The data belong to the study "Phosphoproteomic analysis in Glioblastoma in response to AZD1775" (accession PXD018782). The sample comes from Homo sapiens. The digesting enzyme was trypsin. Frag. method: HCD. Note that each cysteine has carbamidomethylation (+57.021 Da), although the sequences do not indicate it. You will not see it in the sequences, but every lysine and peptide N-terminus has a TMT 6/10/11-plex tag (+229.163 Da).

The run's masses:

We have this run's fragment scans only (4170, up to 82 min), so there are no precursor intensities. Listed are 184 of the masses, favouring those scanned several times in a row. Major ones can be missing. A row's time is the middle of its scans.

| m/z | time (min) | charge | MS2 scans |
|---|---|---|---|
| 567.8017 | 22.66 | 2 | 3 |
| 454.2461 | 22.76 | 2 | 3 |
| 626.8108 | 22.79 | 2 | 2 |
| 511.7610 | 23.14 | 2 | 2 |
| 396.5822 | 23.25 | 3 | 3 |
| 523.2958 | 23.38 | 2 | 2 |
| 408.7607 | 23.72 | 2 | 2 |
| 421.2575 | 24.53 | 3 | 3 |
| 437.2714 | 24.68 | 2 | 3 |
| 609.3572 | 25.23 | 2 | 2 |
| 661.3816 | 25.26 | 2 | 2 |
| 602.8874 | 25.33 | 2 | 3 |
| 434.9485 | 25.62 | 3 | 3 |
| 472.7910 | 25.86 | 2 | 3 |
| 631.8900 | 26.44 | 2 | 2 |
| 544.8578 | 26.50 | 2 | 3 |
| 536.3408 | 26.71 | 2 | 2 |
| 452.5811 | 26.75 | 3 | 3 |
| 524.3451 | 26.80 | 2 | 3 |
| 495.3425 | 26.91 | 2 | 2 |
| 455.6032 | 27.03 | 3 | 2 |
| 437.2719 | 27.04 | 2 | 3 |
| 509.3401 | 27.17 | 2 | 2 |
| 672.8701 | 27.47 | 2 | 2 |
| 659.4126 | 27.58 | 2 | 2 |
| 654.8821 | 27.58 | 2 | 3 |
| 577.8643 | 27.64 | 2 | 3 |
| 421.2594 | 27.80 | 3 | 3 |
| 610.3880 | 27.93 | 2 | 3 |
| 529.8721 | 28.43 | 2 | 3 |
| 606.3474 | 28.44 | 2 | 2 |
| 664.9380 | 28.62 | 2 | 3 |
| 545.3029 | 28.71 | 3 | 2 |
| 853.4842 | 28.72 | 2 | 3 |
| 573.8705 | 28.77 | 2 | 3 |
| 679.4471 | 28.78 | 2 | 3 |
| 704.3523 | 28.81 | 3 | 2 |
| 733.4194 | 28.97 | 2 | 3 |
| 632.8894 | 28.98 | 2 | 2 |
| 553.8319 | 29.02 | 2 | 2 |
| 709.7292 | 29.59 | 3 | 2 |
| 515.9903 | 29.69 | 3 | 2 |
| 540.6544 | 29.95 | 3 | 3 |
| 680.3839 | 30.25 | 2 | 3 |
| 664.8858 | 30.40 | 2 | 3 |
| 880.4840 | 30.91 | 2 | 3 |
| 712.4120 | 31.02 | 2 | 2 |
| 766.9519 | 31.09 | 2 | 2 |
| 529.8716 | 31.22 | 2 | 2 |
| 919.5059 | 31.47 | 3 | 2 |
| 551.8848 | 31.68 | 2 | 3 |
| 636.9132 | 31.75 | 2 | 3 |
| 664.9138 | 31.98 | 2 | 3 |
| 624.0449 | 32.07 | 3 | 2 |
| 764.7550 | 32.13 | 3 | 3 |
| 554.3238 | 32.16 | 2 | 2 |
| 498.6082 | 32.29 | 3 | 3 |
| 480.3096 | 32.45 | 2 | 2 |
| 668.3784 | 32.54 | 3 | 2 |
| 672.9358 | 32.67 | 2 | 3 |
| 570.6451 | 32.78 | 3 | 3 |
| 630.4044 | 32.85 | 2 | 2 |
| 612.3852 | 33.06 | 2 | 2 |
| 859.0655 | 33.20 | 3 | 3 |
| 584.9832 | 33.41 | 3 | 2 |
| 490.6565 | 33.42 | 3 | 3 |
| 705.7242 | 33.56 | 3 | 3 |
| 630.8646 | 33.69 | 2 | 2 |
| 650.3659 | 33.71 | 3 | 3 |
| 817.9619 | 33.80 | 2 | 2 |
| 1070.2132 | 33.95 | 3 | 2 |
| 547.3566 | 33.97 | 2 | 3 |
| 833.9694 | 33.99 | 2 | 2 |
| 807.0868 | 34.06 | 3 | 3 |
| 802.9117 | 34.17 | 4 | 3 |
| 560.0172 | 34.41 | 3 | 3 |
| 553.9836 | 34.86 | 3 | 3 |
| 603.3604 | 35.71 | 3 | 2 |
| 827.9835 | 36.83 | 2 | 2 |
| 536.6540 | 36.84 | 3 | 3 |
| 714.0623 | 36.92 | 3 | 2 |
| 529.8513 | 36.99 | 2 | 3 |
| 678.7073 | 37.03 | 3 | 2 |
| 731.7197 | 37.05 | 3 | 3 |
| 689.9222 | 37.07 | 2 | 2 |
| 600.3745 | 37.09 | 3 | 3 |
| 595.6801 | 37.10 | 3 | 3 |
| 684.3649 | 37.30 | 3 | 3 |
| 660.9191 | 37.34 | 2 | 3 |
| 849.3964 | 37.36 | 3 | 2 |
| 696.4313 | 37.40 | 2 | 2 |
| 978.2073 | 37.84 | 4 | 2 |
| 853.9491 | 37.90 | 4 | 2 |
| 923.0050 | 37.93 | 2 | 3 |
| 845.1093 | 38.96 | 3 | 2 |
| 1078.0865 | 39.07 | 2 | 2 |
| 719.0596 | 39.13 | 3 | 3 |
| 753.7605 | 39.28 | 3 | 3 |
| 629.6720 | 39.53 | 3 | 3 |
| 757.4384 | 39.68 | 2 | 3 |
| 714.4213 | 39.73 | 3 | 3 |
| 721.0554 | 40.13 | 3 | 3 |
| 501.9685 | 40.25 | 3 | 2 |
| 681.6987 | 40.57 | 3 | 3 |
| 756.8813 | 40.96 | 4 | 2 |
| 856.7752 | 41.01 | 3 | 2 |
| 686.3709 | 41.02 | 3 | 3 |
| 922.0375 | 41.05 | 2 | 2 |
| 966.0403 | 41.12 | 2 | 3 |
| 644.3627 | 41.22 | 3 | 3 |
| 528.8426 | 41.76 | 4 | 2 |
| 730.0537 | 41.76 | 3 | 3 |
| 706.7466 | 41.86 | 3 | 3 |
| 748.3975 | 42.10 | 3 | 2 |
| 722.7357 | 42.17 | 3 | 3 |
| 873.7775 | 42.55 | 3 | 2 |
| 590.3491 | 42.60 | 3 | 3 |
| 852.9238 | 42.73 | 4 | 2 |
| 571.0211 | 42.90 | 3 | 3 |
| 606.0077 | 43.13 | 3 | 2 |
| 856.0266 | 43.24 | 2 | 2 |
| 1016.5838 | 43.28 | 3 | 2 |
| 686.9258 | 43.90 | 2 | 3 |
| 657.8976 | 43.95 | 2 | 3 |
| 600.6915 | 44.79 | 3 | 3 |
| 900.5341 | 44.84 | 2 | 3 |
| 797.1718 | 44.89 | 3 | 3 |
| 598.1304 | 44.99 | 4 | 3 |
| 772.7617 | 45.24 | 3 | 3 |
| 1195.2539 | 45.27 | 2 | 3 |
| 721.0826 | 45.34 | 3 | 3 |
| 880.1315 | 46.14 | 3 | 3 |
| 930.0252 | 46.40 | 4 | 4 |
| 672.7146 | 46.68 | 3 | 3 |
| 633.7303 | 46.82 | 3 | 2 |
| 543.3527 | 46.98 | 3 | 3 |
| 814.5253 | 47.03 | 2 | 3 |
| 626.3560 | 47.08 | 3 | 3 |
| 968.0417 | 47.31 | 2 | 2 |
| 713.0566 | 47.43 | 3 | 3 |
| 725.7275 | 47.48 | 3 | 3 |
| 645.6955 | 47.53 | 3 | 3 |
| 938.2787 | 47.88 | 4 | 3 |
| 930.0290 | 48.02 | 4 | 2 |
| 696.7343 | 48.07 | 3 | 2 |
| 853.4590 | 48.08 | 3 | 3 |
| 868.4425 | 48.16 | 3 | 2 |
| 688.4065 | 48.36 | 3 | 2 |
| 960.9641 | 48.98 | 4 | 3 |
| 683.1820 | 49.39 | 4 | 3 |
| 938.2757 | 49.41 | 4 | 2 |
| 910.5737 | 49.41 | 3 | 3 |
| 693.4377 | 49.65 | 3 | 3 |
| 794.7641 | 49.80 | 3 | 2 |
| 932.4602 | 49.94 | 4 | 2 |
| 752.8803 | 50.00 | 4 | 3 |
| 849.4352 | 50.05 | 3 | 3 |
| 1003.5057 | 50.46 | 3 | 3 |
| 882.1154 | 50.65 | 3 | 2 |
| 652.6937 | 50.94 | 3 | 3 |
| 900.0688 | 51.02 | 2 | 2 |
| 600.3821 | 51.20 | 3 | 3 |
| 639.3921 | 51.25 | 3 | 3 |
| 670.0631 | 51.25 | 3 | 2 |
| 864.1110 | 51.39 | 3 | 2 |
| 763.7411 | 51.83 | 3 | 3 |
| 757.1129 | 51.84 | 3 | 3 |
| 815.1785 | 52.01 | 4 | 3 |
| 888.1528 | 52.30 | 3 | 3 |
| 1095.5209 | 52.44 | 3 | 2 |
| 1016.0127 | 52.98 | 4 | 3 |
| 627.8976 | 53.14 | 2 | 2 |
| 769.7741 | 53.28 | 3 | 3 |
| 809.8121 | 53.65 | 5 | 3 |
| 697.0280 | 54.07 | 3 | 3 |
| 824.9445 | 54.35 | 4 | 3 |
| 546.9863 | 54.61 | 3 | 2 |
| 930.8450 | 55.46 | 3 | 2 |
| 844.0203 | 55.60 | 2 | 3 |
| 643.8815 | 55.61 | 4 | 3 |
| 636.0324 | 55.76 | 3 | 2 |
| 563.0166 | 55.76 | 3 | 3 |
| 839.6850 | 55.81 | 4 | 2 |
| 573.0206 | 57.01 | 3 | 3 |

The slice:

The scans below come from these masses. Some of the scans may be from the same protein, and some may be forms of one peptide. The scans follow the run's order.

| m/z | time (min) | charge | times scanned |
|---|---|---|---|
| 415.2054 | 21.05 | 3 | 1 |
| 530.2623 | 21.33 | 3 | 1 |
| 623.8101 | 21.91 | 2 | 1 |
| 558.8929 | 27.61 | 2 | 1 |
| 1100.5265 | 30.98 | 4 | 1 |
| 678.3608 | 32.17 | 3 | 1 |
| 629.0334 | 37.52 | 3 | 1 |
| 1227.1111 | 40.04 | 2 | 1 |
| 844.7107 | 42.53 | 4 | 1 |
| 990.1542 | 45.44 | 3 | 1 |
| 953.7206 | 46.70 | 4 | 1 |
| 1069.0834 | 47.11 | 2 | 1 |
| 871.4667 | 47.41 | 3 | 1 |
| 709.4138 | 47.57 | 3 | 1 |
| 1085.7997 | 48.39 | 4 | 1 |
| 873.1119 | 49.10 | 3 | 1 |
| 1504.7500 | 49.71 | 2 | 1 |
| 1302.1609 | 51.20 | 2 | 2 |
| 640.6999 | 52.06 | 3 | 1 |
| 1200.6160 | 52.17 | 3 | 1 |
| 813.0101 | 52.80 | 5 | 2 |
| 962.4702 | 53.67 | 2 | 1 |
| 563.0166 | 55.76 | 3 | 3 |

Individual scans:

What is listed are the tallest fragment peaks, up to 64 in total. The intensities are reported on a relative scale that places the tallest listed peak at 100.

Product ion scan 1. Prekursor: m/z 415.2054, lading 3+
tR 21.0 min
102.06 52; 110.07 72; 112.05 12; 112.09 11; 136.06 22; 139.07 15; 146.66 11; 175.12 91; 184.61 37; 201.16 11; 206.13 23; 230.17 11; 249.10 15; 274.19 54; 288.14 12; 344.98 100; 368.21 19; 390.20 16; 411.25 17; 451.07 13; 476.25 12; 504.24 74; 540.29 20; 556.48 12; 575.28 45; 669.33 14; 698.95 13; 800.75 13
What each peak is: 175.12 is y1, 274.19 is y2, 411.25 is y3, 206.13 is y3++, 540.29 is y4, 669.33 is y5, 390.20 is b1, 504.24 is b2, 575.28 is b3, 476.25 is a2, 102.06 is E immonium, 110.07 is H immonium, 112.09 is R-NH3 immonium, 230.17 is whole tag
Hits:
#1 CNAEEHVR - almost certain
Source protein: Lysosome-associated membrane glycoprotein 1 (LAMP1, P11279)

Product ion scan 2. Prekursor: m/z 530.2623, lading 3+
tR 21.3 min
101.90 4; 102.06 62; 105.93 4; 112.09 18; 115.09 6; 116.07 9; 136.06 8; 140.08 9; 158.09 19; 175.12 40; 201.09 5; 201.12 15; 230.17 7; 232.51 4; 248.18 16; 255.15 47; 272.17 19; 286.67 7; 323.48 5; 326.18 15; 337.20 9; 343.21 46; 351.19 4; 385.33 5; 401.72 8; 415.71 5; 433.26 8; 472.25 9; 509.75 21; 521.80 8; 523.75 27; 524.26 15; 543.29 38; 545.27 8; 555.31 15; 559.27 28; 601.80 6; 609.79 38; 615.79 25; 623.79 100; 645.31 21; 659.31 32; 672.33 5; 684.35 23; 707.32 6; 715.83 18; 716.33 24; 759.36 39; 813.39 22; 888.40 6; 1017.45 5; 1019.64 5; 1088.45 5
What each peak is: 175.12 is y1, 272.17 is y2, 343.21 is y3, 472.25 is y4, 543.29 is y5, 672.33 is y6, 759.36 is y7, 888.40 is y8, 1017.45 is y9, 615.79 is y11++, 286.67 is b3++, 351.19 is b4++, 415.71 is b5++, 523.75 is b7++, 559.27 is b8++, 623.79 is b9++, 659.31 is b10++, 158.09 is y1-NH3, 255.15 is y2-NH3, 326.18 is y3-NH3, 555.31 is b3-NH3, 684.35 is b4-NH3, 813.39 is b5-NH3, 524.26 is precursor-H2O+++, 201.09 is EA internal, 102.06 is E immonium, 112.09 is R-NH3 immonium, 230.17 is whole tag
Hits:
#1 EGREESEAEAPR - almost certain
Source protein: Nestin (NES, P48681)

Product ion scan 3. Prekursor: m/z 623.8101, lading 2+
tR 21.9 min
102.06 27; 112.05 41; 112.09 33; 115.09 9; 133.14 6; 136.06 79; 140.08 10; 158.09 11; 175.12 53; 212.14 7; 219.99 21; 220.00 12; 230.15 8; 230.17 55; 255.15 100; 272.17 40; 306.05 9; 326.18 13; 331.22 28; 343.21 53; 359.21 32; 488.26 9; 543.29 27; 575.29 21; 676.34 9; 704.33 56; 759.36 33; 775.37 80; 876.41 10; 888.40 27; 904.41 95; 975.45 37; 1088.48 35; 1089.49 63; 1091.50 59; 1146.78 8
Relative to scan 2, the neutral mass is about 342.16 Da lighter. Recurring here: that scan's y1, y2, y3, y5, y7 and y8.
What each peak is: 175.12 is y1, 272.17 is y2, 343.21 is y3, 543.29 is y5, 759.36 is y7, 888.40 is y8, 359.21 is b1, 488.26 is b2, 575.29 is b3, 704.33 is b4, 775.37 is b5, 904.41 is b6, 975.45 is b7, 158.09 is y1-NH3, 255.15 is y2-NH3, 326.18 is y3-NH3, 331.22 is a1, 676.34 is a4, 876.41 is a6, 102.06 is E immonium, 112.09 is R-NH3 immonium, 230.17 is whole tag
Hits:
#1 EESEAEAPR - almost certain
Source protein: Nestin (NES, P48681)

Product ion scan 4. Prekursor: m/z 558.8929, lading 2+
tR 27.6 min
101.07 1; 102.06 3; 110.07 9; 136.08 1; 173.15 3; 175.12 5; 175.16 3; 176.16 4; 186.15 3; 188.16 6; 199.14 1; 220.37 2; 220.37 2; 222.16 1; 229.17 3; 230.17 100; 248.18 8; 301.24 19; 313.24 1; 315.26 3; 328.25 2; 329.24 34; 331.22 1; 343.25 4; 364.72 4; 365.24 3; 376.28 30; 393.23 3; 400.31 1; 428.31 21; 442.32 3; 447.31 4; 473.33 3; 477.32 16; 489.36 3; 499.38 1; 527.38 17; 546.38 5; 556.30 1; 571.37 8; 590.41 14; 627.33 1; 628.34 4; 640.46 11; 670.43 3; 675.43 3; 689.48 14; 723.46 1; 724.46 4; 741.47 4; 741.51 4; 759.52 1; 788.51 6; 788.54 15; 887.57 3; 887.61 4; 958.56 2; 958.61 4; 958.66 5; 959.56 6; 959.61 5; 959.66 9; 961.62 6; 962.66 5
What each peak is: -
Hits: no reliable match

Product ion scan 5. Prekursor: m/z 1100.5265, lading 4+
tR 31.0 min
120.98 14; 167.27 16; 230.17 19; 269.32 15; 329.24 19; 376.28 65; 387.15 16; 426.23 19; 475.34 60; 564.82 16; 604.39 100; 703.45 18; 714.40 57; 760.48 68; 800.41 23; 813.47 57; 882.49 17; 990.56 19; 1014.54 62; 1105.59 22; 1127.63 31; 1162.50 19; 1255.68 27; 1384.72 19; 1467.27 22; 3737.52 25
What each peak is: 376.28 is y1, 475.34 is y2, 604.39 is y3, 703.45 is y4, 760.48 is y5, 990.56 is y7, 1105.59 is y8, 329.24 is b1, 714.40 is b5, 813.47 is b6, 1014.54 is b8, 1127.63 is b9, 1255.68 is b10, 1384.72 is b11, 882.49 is b7-H2O, 387.15 is QEE internal, 426.23 is PTVQ internal, 230.17 is whole tag
Hits:
#1 VQGEAVSNIQENTQT(ph)PTVQEESEEEEVDETGVEVK - about even
#2 VQGEAVSNIQENTQTPTVQEES(ph)EEEEVDETGVEVK - less likely
#3 VQGEAVSNIQENTQTPT(ph)VQEESEEEEVDETGVEVK - less likely
Source protein: Nascent polypeptide-associated complex subunit alpha (NACA, Q13765)

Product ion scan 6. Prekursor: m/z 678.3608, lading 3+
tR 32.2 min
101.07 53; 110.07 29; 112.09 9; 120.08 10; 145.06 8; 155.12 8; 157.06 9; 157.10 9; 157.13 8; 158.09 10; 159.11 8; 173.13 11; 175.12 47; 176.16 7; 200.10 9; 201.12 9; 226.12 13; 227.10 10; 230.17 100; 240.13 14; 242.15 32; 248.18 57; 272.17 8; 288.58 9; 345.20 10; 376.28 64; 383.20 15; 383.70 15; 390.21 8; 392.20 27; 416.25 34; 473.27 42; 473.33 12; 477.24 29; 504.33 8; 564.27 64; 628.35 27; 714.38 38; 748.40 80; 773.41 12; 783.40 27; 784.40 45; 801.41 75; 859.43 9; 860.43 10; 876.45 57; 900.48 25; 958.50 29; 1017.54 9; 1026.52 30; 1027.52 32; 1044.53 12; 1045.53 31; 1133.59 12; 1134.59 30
What each peak is: 175.12 is y1, 390.21 is y3, 477.24 is y4, 564.27 is y5, 748.40 is y7, 876.45 is y8, 1133.59 is y11, 416.25 is b1, 473.27 is b2, 714.38 is b5, 801.41 is b6, 900.48 is b7, 1044.53 is b9, 158.09 is y1-NH3, 859.43 is y8-NH3, 783.40 is b6-H2O, 1026.52 is b9-H2O, 773.41 is a6, 145.06 is GS internal, 157.10 is VG internal, 173.13 is SL-CO internal, 200.10 is QA internal, 201.12 is SL internal, 242.15 is LQ internal, 101.07 is Q immonium, 112.09 is R-NH3 immonium, 230.17 is whole tag, 1027.52 is b9-H2O iso1
Hits:
#1 WGPGSSVGSLQALSSSQR - almost certain
Source protein: Nestin (NES, P48681)

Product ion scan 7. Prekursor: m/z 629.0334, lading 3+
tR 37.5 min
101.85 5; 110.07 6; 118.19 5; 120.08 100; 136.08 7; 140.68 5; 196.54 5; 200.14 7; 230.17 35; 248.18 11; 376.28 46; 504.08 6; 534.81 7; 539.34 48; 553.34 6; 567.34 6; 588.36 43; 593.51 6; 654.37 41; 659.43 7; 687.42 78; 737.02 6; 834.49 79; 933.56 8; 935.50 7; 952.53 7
What each peak is: 376.28 is y1, 539.34 is y2, 654.37 is y3, 952.53 is y6, 588.36 is b4, 687.42 is b5, 834.49 is b6, 933.56 is b7, 935.50 is y6-NH3, 659.43 is a5, 120.08 is F immonium, 136.08 is Y immonium, 230.17 is whole tag
Hits:
#1 LGSTVFVANLDYK - almost certain
Source protein: Heterogeneous nuclear ribonucleoprotein M (HNRNPM, P52272)

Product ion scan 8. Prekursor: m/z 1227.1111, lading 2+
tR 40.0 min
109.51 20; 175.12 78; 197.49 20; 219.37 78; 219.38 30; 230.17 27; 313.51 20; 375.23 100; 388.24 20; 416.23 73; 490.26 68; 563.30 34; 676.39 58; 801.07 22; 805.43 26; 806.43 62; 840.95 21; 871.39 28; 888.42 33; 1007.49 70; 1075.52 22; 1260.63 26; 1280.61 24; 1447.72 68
What each peak is: 175.12 is y1, 375.23 is y3, 490.26 is y4, 888.42 is y7, 1260.63 is y11, 416.23 is b2, 563.30 is b3, 676.39 is b4, 805.43 is b5, 1007.49 is b7, 1280.61 is b10, 871.39 is y7-NH3, 388.24 is a2, 230.17 is whole tag
Hits:
#1 GEFLESDSVSVSVPWDDSLR - almost certain
Source protein: Nestin (NES, P48681)

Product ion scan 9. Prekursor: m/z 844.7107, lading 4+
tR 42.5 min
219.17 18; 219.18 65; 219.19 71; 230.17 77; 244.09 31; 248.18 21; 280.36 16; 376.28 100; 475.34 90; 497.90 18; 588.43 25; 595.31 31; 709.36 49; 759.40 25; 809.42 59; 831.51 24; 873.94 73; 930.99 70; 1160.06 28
What each peak is: 376.28 is y1, 475.34 is y2, 588.43 is y3, 831.51 is y5, 595.31 is b6++, 709.36 is b8++, 809.42 is b10++, 873.94 is b11++, 1160.06 is b16++, 244.09 is NE internal, 230.17 is whole tag
Hits:
#1 QEDKDDLDVTELTNEDLLDQLVK - highly likely
Source protein: Lamina-associated polypeptide 2, isoform alpha (TMPO, P42166)

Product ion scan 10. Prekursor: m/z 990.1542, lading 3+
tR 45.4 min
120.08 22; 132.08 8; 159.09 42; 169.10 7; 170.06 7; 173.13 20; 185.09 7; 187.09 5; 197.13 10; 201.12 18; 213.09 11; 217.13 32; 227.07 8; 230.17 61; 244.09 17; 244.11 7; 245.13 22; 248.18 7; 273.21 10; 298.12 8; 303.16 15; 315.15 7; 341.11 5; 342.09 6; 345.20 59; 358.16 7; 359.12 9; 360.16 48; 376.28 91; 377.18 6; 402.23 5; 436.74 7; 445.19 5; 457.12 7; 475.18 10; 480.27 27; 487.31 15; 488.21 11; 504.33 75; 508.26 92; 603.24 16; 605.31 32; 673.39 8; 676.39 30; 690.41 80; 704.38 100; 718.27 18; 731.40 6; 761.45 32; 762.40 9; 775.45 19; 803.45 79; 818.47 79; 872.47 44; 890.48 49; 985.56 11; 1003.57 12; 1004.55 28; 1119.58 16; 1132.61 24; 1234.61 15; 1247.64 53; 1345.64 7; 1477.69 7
What each peak is: 376.28 is y1, 504.33 is y2, 690.41 is y3, 761.45 is y4, 818.47 is y5, 1004.55 is y6, 1119.58 is y7, 1234.61 is y8, 1477.69 is y10, 345.20 is b1, 508.26 is b2, 605.31 is b3, 704.38 is b4, 803.45 is b5, 890.48 is b6, 1003.57 is b7, 1132.61 is b8, 1247.64 is b9, 487.31 is y2-NH3, 673.39 is y3-NH3, 1345.64 is y9-NH3, 872.47 is b6-H2O, 985.56 is b7-H2O, 480.27 is a2, 676.39 is a4, 775.45 is a5, 173.13 is SI-CO internal, 185.09 is DP-CO internal, 197.13 is PV internal, 201.12 is SI internal, 213.09 is DP internal, 217.13 is PF-CO internal, 244.09 is DQ internal, 244.11 is WG internal, 245.13 is PF internal, 315.15 is WQ internal, 358.16 is IED internal, 359.12 is DQD internal, 360.16 is DPF internal, 445.19 is SIED internal, 475.18 is DPFD internal, 488.21 is PFDQ internal, 603.24 is PFDQD internal, 718.27 is PFDQDD internal, 120.08 is F immonium, 159.09 is W immonium, 230.17 is whole tag
Hits:
#1 DYPVVSIEDPFDQDDWGAWQK - almost certain
Source protein: Alpha-enolase (ENO1, P06733)

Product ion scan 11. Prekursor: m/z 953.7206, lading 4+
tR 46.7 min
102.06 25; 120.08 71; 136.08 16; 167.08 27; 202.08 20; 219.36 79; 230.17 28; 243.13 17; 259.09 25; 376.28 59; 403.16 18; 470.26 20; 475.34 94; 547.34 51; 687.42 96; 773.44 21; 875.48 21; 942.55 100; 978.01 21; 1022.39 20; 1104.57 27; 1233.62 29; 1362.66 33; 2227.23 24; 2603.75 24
What each peak is: 376.28 is y1, 475.34 is y2, 687.42 is y4, 942.55 is y7, 547.34 is b3, 773.44 is b5, 1104.57 is b8, 1233.62 is b9, 1362.66 is b10, 202.08 is NS internal, 243.13 is EL internal, 259.09 is EE internal, 102.06 is E immonium, 120.08 is F immonium, 230.17 is whole tag
Hits:
#1 IGFPETTEEELEEIASENSDCIFPSAPDVK - highly likely
Source protein: Serine-threonine kinase receptor-associated protein (STRAP, Q9Y3F4)

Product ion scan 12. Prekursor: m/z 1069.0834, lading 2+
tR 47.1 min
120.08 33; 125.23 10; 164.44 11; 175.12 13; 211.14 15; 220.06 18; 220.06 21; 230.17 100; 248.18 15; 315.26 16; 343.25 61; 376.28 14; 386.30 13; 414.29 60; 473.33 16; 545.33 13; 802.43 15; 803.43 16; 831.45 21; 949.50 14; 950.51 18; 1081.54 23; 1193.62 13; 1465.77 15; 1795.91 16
What each peak is: 175.12 is y1, 831.45 is y8, 343.25 is b1, 414.29 is b2, 545.33 is b3, 802.43 is b5, 949.50 is b6, 1193.62 is b8, 315.26 is a1, 386.30 is a2, 211.14 is LP internal, 120.08 is F immonium, 230.17 is whole tag
Hits:
#1 LAMQEFMILPVGAANFR - almost certain
Source protein: Alpha-enolase (ENO1, P06733)

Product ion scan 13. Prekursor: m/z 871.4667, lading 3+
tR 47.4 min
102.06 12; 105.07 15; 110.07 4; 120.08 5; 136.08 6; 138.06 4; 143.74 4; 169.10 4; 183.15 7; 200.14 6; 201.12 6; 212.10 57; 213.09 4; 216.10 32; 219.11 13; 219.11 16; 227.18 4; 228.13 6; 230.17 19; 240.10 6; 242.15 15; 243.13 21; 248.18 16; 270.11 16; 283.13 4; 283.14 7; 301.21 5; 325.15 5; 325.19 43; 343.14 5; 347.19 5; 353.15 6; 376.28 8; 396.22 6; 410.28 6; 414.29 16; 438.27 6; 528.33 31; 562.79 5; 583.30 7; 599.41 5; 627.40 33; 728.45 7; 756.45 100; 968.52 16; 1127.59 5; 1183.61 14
What each peak is: 347.19 is y3, 301.21 is b1, 414.29 is b2, 528.33 is b3, 627.40 is b4, 756.45 is b5, 968.52 is b7, 1183.61 is b10, 242.15 is y2-H2O, 243.13 is y2-NH3, 599.41 is a4, 728.45 is a5, 216.10 is GTG internal, 270.11 is PDG internal, 283.14 is APN internal, 325.19 is PNI internal, 396.22 is LAPN internal, 438.27 is PNII internal, 102.06 is E immonium, 230.17 is whole tag
Hits:
#1 ALNVEPDGTGLTCSLAPNIISQL - highly likely
Source protein: Peroxiredoxin-5, mitochondrial (PRDX5, P30044)

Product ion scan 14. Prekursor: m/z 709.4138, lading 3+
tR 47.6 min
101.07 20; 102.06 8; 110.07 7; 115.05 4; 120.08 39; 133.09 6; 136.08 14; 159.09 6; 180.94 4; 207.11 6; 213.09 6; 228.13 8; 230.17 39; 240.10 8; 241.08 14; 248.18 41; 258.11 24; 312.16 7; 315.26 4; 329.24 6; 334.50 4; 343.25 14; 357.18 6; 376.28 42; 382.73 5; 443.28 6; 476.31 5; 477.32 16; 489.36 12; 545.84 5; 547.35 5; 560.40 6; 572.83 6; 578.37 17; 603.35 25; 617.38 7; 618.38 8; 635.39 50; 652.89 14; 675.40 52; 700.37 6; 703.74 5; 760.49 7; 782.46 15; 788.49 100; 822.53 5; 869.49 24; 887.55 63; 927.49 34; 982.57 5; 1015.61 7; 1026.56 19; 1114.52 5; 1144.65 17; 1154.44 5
What each peak is: 376.28 is y1, 477.32 is y2, 578.37 is y3, 635.39 is y4, 782.46 is y5, 869.49 is y6, 982.57 is y7, 343.25 is b1, 547.35 is b3, 618.38 is b4, 675.40 is b5, 788.49 is b6, 887.55 is b7, 1015.61 is b8, 1144.65 is b9, 617.38 is y4-H2O, 382.73 is y5-H2O++, 315.26 is a1, 760.49 is a6, 703.74 is precursor-NH3+++, 228.13 is VQ internal, 240.10 is QE-H2O internal, 258.11 is QE internal, 357.18 is VQE internal, 101.07 is Q immonium, 102.06 is E immonium, 120.08 is F immonium, 230.17 is whole tag
Hits:
#1 LGFAGLVQEISFGTTK - almost certain
Source protein: T-complex protein 1 subunit epsilon (CCT5, P48643)

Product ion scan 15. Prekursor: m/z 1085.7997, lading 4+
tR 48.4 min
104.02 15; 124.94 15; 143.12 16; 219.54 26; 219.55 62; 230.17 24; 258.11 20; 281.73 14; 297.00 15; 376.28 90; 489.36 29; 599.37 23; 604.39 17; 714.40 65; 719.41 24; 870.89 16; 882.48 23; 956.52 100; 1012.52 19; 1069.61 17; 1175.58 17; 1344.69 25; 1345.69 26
What each peak is: 376.28 is y1, 489.36 is y2, 604.39 is y3, 719.41 is y4, 882.48 is y5, 1344.69 is y9, 599.37 is b3, 714.40 is b4, 956.52 is b6, 1069.61 is b7, 258.11 is AEG internal, 230.17 is whole tag, 1345.69 is y9 iso1
Hits:
#1 QIQDLELSSVEVDPCGDAQAAAEGAVLGLYEYDDLK - highly likely
Source protein: Cytosol aminopeptidase (LAP3, P28838)

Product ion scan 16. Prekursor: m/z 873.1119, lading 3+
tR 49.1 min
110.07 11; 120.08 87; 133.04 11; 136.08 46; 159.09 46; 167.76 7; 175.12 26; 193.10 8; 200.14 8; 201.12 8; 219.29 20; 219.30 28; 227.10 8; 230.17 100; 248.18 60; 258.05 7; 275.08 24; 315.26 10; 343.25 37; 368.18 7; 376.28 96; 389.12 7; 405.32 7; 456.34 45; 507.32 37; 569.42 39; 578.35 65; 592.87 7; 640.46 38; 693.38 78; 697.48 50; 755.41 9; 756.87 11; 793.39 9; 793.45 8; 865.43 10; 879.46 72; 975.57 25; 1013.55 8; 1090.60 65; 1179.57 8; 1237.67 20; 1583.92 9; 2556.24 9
What each peak is: 376.28 is y1, 507.32 is y2, 578.35 is y3, 693.38 is y4, 879.46 is y5, 343.25 is b1, 456.34 is b2, 569.42 is b3, 640.46 is b4, 697.48 is b5, 975.57 is b7, 1090.60 is b8, 1237.67 is b9, 315.26 is a1, 275.08 is NC internal, 389.12 is NCN internal, 120.08 is F immonium, 133.04 is C(cam) immonium, 136.08 is Y immonium, 159.09 is W immonium, 230.17 is whole tag
Hits:
#1 LLLAGYDDFNCNIWDAMK - almost certain
Source protein: Guanine nucleotide-binding protein G(I)/G(S)/G(T) subunit beta-2 (GNB2, P62879)

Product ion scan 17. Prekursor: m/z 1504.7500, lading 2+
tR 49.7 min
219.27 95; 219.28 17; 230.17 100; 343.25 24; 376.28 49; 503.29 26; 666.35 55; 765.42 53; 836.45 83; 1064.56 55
What each peak is: 376.28 is y1, 343.25 is b1, 503.29 is b2, 666.35 is b3, 765.42 is b4, 836.45 is b5, 1064.56 is b7, 230.17 is whole tag
Hits:
#1 LCYVALDFEQEMATAASSSSLEK - highly likely
Source protein: Actin, cytoplasmic 2 (ACTG1, P63261) (or a close relative)

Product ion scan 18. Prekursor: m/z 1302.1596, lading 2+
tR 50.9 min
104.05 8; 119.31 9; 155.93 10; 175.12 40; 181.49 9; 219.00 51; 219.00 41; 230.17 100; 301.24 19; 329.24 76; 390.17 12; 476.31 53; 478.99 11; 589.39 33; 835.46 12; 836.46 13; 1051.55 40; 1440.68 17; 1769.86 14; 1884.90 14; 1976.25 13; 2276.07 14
What each peak is: 175.12 is y1, 1051.55 is y8, 329.24 is b1, 476.31 is b2, 589.39 is b3, 835.46 is b5, 301.24 is a1, 390.17 is PEY internal, 104.05 is M immonium, 230.17 is whole tag, 836.46 is b5 iso1
Hits:
#1 VFIMDSCDELIPEYLNFIR - highly likely
Source protein: Heat shock protein HSP 90-beta (HSP90AB1, P08238)

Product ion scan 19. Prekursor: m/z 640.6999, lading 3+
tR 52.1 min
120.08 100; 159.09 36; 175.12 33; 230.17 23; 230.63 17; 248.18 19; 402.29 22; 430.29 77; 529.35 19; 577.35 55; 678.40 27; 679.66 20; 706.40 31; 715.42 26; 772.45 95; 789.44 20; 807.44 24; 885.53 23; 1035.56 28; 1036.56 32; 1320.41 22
What each peak is: 175.12 is y1, 529.35 is y4, 715.42 is y5, 772.45 is y6, 885.53 is y7, 430.29 is b2, 577.35 is b3, 706.40 is b4, 807.44 is b5, 1035.56 is b7, 789.44 is b5-H2O, 402.29 is a2, 678.40 is a4, 120.08 is F immonium, 159.09 is W immonium, 230.17 is whole tag, 1036.56 is b7 iso1
Hits:
#1 TVFETLDIGWQLLR - almost certain
Source protein: V-type proton ATPase subunit B, brain isoform (ATP6V1B2, P21281)

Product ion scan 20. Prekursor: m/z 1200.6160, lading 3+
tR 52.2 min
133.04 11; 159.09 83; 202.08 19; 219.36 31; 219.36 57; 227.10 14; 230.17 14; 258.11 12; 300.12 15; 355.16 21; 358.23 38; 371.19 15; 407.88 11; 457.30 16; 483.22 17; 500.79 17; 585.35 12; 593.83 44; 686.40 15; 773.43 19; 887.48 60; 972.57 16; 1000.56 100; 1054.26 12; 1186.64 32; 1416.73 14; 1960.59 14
What each peak is: 358.23 is b1, 457.30 is b2, 585.35 is b3, 686.40 is b4, 773.43 is b5, 887.48 is b7, 1000.56 is b8, 1186.64 is b9, 1416.73 is b11, 972.57 is a8, 202.08 is NS internal, 227.10 is PE internal, 258.11 is EQ internal, 355.16 is PEQ internal, 371.19 is IQE internal, 483.22 is PEQQ internal, 133.04 is C(cam) immonium, 159.09 is W immonium, 230.17 is whole tag
Hits:
#1 QVQTSGGLWTECIAQLSPEQQAAIQELLNSA - highly likely
Source protein: Importin-5 (IPO5, O00410)

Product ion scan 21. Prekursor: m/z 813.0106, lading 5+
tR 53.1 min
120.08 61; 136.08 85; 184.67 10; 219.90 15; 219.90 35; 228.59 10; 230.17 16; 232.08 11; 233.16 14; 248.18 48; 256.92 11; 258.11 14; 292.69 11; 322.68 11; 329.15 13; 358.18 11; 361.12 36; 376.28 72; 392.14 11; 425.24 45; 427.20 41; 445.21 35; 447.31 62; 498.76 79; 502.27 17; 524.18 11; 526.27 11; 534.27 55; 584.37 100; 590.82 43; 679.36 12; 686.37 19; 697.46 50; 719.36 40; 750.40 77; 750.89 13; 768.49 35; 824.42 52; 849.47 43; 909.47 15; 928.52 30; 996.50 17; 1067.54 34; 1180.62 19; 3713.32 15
What each peak is: 376.28 is y1, 447.31 is y2, 584.37 is y3, 292.69 is y3++, 697.46 is y4, 768.49 is y5, 928.52 is y6, 686.37 is y10++, 750.89 is y11++, 824.42 is y12++, 909.47 is y14++, 679.36 is b4, 750.40 is b5, 849.47 is b6, 996.50 is b7, 1067.54 is b8, 1180.62 is b9, 232.08 is AC internal, 258.11 is QE internal, 329.15 is QEA internal, 361.12 is EAC internal, 392.14 is FED internal, 524.18 is CEAY internal, 120.08 is F immonium, 136.08 is Y immonium, 230.17 is whole tag
Hits:
#1 FQSSAVM(ox)ALQEACEAYLVGLFEDTNLCAIHAK - almost certain
Source protein: Histone H3.1 (H3C1, P68431)

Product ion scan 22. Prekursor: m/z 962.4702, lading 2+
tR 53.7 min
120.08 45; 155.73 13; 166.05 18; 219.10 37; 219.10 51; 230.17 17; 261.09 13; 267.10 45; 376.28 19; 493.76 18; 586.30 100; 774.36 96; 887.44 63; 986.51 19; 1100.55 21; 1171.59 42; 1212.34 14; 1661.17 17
What each peak is: 166.05 is y1, 267.10 is y2, 774.36 is b5, 887.44 is b6, 986.51 is b7, 1100.55 is b8, 1171.59 is b9, 261.09 is ME internal, 230.17 is whole tag
Hits:
#1 NNSNDIVNAIMELTM(ox) - almost certain
Source protein: Nascent polypeptide-associated complex subunit alpha (NACA, Q13765)

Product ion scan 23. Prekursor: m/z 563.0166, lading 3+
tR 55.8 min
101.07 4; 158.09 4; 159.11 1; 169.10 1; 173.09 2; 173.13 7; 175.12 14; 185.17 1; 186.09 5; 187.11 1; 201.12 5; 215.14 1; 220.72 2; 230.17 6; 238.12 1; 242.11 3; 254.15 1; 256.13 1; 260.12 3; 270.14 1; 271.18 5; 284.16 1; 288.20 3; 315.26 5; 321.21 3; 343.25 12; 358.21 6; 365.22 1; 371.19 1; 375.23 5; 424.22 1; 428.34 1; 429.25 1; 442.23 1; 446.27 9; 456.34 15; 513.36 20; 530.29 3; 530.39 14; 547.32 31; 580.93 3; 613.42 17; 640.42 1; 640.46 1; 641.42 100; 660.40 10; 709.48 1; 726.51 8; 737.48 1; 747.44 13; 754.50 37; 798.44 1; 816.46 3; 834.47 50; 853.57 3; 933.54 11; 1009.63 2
What each peak is: 175.12 is y1, 288.20 is y2, 375.23 is y3, 446.27 is y4, 547.32 is y5, 660.40 is y6, 747.44 is y7, 834.47 is y8, 933.54 is y9, 343.25 is b1, 456.34 is b2, 513.36 is b3, 641.42 is b4, 754.50 is b5, 853.57 is b6, 158.09 is y1-NH3, 271.18 is y2-NH3, 358.21 is y3-NH3, 429.25 is y4-NH3, 530.29 is y5-NH3, 365.22 is y7-H2O++, 816.46 is y8-H2O, 737.48 is b5-NH3, 1009.63 is b8-H2O, 315.26 is a1, 428.34 is a2, 613.42 is a4, 726.51 is a5, 159.11 is VS-CO internal, 169.10 is VS-H2O internal, 173.09 is TA internal, 173.13 is SI-CO internal, 186.09 is GQ internal, 187.11 is VS internal, 201.12 is SI internal, 215.14 is IT internal, 242.11 is TAS-H2O internal, 260.12 is TAS internal, 101.07 is Q immonium, 230.17 is whole tag
Hits:
#1 LIGQIVSSITASLR - almost certain
Source protein: Tubulin alpha-1A chain (TUBA1A, Q71U36) (or a close relative)

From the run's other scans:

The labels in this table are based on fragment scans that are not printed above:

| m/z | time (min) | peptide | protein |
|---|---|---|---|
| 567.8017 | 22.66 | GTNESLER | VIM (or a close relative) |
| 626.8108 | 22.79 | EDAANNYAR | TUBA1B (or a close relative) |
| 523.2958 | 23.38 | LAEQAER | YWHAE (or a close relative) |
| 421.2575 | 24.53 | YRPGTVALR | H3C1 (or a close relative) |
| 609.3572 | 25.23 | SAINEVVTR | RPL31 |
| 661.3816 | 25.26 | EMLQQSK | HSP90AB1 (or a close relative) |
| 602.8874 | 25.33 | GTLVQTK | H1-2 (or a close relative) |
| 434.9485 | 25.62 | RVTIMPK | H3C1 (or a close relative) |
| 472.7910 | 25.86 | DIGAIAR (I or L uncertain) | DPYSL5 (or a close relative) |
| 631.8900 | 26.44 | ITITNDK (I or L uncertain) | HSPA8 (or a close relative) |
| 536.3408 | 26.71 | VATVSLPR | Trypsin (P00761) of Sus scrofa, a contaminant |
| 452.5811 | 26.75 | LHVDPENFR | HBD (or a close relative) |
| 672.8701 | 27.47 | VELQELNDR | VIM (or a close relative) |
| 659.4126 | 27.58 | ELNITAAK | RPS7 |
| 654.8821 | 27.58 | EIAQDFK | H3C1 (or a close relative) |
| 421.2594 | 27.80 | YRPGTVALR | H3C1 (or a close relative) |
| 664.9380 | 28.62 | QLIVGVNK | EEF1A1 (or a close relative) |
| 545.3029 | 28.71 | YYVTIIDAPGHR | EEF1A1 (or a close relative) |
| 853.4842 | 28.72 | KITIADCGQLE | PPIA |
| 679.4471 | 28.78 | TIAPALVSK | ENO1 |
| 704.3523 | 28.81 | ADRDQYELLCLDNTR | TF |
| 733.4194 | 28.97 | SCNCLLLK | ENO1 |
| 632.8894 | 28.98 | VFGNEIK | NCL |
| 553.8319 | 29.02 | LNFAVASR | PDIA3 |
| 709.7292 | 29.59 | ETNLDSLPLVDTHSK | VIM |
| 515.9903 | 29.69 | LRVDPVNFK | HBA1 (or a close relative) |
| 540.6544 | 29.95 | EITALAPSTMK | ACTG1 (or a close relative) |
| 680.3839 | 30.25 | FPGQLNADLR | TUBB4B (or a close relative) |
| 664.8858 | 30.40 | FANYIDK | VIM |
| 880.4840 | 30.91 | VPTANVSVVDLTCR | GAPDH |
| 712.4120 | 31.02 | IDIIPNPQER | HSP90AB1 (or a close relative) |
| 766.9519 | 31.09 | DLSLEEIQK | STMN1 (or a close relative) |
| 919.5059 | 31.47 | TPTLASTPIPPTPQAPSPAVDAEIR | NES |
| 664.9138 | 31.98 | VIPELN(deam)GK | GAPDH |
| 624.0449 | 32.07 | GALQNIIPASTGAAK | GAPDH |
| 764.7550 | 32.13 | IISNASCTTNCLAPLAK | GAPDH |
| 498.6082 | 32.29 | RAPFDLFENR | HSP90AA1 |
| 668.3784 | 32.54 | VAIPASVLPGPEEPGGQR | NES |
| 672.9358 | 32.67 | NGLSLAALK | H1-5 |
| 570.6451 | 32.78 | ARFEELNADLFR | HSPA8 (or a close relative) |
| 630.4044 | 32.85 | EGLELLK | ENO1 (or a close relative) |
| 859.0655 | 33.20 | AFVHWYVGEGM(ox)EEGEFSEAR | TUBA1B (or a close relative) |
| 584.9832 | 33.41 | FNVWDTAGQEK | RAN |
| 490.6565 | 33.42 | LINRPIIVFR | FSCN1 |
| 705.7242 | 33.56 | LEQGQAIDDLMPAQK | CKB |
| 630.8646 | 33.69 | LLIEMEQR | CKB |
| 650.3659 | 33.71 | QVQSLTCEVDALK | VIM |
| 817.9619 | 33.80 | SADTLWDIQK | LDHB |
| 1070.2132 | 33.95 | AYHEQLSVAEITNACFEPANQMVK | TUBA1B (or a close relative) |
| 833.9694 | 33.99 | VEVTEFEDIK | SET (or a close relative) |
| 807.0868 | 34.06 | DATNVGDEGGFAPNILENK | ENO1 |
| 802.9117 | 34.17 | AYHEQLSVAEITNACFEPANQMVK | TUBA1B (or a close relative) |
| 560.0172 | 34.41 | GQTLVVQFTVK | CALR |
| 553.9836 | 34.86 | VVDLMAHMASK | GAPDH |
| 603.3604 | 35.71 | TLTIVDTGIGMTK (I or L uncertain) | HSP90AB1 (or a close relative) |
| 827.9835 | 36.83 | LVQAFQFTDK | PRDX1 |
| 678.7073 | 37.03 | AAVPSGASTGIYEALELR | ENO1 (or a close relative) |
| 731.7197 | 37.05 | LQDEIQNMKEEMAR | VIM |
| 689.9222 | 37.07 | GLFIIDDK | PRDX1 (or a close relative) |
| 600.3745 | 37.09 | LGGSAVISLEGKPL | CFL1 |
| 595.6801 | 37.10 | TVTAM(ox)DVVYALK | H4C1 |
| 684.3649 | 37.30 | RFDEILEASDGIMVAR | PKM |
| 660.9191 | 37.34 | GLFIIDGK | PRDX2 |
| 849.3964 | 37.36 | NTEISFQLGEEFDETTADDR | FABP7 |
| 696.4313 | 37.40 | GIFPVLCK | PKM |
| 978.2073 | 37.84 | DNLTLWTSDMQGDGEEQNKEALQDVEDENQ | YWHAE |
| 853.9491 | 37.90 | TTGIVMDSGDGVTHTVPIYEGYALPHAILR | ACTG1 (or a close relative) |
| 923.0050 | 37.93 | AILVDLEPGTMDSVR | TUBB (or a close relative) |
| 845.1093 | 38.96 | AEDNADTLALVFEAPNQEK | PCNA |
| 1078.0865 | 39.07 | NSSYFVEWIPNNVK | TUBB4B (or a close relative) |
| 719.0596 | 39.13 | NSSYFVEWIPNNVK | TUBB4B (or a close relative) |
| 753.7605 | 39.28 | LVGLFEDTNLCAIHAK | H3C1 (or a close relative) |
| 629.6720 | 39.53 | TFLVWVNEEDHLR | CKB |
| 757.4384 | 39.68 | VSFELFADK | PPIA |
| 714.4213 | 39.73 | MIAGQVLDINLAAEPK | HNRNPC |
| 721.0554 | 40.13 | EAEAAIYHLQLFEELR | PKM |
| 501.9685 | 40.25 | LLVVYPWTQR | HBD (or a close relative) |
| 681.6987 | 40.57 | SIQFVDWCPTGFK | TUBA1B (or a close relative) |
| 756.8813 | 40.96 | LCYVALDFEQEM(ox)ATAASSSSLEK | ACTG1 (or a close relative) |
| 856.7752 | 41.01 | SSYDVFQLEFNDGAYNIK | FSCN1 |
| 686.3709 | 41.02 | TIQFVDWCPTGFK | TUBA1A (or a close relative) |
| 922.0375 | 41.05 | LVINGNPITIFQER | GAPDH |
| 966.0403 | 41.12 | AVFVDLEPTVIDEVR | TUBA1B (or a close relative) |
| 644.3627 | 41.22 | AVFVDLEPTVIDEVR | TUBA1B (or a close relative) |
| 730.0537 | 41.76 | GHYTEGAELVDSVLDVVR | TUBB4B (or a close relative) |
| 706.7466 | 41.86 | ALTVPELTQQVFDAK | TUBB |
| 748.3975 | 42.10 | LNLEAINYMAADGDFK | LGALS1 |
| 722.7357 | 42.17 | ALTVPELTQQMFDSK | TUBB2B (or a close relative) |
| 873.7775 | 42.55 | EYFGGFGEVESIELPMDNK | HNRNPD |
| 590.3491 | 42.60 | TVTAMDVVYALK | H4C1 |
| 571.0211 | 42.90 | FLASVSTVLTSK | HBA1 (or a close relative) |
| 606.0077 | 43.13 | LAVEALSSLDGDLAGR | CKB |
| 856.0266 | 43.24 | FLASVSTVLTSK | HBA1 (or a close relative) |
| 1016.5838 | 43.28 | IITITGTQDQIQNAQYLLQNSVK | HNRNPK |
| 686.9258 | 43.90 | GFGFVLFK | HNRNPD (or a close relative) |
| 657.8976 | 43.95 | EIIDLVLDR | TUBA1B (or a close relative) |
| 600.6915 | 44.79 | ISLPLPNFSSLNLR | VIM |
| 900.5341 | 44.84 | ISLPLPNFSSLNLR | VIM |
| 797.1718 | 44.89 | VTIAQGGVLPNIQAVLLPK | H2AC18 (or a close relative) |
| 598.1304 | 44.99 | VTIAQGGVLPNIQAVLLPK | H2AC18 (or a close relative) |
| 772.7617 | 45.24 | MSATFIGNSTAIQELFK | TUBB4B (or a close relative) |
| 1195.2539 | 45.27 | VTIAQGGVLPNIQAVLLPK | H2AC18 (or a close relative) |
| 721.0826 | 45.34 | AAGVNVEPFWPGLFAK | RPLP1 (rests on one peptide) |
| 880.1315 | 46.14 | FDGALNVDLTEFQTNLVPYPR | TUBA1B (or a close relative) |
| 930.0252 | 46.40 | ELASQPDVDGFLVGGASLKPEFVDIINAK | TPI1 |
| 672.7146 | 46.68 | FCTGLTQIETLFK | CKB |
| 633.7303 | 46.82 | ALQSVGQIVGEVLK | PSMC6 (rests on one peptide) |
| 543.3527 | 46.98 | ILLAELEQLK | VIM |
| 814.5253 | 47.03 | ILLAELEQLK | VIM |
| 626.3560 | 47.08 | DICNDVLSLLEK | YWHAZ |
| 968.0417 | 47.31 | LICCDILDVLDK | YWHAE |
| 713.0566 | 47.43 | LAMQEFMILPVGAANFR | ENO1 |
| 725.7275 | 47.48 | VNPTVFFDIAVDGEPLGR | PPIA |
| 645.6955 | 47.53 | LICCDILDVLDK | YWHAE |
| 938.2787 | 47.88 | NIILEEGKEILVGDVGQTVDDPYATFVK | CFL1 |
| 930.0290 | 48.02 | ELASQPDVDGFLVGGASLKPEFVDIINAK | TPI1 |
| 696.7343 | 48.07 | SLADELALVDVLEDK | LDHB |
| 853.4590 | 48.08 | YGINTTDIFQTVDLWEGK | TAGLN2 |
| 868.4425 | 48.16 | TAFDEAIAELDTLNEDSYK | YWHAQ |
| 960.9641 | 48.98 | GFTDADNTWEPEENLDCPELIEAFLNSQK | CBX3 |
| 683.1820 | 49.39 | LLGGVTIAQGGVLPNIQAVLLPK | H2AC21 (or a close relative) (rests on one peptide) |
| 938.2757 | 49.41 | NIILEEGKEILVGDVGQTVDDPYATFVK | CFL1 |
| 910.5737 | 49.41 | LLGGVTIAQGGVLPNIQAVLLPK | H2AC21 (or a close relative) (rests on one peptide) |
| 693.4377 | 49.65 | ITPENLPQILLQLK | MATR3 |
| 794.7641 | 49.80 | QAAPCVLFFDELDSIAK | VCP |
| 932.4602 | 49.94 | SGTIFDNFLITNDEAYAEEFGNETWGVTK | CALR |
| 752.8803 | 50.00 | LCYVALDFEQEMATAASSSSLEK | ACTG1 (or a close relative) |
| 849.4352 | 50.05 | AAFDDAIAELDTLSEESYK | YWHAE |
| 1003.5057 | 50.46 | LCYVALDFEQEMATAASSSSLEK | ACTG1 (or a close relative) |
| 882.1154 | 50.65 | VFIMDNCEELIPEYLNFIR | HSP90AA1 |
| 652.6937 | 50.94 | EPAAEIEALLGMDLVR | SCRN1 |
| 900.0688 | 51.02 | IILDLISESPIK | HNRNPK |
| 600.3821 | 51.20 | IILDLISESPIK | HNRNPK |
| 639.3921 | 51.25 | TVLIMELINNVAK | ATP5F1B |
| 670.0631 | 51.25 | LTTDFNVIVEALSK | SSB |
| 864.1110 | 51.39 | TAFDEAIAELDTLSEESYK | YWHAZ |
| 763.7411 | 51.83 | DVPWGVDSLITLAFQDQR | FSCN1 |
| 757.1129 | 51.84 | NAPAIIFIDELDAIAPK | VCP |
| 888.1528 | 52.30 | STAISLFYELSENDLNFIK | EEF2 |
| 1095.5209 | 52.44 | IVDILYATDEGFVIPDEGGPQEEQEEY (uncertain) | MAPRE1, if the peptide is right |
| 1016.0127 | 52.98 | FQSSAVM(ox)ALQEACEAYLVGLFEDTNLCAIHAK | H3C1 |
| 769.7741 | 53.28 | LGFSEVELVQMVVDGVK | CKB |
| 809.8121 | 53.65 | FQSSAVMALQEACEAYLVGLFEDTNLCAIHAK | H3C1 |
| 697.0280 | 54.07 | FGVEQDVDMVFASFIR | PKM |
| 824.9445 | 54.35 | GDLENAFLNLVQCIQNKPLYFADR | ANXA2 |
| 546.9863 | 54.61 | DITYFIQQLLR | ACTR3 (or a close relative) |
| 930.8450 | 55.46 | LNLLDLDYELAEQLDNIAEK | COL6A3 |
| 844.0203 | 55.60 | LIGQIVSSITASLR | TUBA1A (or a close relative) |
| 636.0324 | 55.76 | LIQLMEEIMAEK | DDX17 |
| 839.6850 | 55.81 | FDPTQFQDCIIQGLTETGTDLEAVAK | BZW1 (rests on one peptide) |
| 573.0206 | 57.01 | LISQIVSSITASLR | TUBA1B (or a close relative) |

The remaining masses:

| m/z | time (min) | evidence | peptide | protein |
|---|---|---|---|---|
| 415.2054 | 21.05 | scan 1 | CNAEEHVR | LAMP1 |
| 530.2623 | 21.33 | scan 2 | EGREESEAEAPR | NES |
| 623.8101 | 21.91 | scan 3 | EESEAEAPR | NES |
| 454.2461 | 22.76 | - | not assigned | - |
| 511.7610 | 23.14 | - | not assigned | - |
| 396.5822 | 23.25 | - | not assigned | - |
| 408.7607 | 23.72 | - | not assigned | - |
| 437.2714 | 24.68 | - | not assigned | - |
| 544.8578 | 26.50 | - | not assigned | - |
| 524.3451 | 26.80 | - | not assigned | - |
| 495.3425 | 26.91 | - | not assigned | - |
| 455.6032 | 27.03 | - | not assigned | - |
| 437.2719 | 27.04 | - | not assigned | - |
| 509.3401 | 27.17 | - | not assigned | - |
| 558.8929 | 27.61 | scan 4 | not assigned | - |
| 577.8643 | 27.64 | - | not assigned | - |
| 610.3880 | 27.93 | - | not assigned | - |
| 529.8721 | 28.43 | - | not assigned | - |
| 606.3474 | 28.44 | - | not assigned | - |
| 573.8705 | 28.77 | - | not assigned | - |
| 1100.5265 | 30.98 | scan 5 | VQGEAVSNIQENTQT(ph)PTVQEESEEEEVDETGVEVK (site uncertain) | NACA |
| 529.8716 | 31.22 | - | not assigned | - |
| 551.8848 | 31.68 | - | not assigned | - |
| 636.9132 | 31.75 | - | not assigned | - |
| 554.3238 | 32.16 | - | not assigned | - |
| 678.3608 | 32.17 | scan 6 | WGPGSSVGSLQALSSSQR | NES |
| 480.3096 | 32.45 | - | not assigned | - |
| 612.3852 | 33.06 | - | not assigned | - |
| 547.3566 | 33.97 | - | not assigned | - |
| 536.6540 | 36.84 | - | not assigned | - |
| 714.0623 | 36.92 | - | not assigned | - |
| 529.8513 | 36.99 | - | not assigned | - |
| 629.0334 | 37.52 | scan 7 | LGSTVFVANLDYK | HNRNPM |
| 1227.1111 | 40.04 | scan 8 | GEFLESDSVSVSVPWDDSLR | NES |
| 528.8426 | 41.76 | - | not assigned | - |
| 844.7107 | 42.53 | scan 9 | QEDKDDLDVTELTNEDLLDQLVK | TMPO |
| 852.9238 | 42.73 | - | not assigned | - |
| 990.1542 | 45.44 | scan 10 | DYPVVSIEDPFDQDDWGAWQK | ENO1 |
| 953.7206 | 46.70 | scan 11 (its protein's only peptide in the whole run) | IGFPETTEEELEEIASENSDCIFPSAPDVK | STRAP (rests on one peptide) |
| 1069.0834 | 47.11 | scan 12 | LAMQEFMILPVGAANFR | ENO1 |
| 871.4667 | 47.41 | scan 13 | ALNVEPDGTGLTCSLAPNIISQL | PRDX5 |
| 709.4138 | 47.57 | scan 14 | LGFAGLVQEISFGTTK | CCT5 |
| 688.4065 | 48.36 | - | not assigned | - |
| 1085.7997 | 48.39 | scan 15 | QIQDLELSSVEVDPCGDAQAAAEGAVLGLYEYDDLK | LAP3 |
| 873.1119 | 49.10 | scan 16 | LLLAGYDDFNCNIWDAMK | GNB2 |
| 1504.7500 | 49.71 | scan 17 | LCYVALDFEQEMATAASSSSLEK | ACTG1 (or a close relative) |
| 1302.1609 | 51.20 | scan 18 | VFIMDSCDELIPEYLNFIR | HSP90AB1 |
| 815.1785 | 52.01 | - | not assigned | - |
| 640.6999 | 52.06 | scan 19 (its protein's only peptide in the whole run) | TVFETLDIGWQLLR | ATP6V1B2 (rests on one peptide) |
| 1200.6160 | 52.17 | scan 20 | QVQTSGGLWTECIAQLSPEQQAAIQELLNSA | IPO5 |
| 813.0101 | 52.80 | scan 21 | FQSSAVM(ox)ALQEACEAYLVGLFEDTNLCAIHAK | H3C1 |
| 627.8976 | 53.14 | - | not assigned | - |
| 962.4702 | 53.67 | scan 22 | NNSNDIVNAIMELTM(ox) | NACA |
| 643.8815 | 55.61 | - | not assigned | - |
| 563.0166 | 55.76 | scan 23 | LIGQIVSSITASLR | TUBA1A (or a close relative) |

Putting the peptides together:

- Scans 2, 3, 6 and 8: 4 peptides of Nestin (NES, P48681). These scans cover residues 1170-1181 and 1437-1474 of its 1621 residues.
- Scans 5 and 22: 2 peptides of Nascent polypeptide-associated complex subunit alpha (NACA, Q13765). These scans cover residues 145-179 and 201-215 of its 215 residues.
- Scans 10 and 12: 2 peptides of Alpha-enolase (ENO1, P06733). These scans cover residues 163-179 and 286-306 of its 434 residues.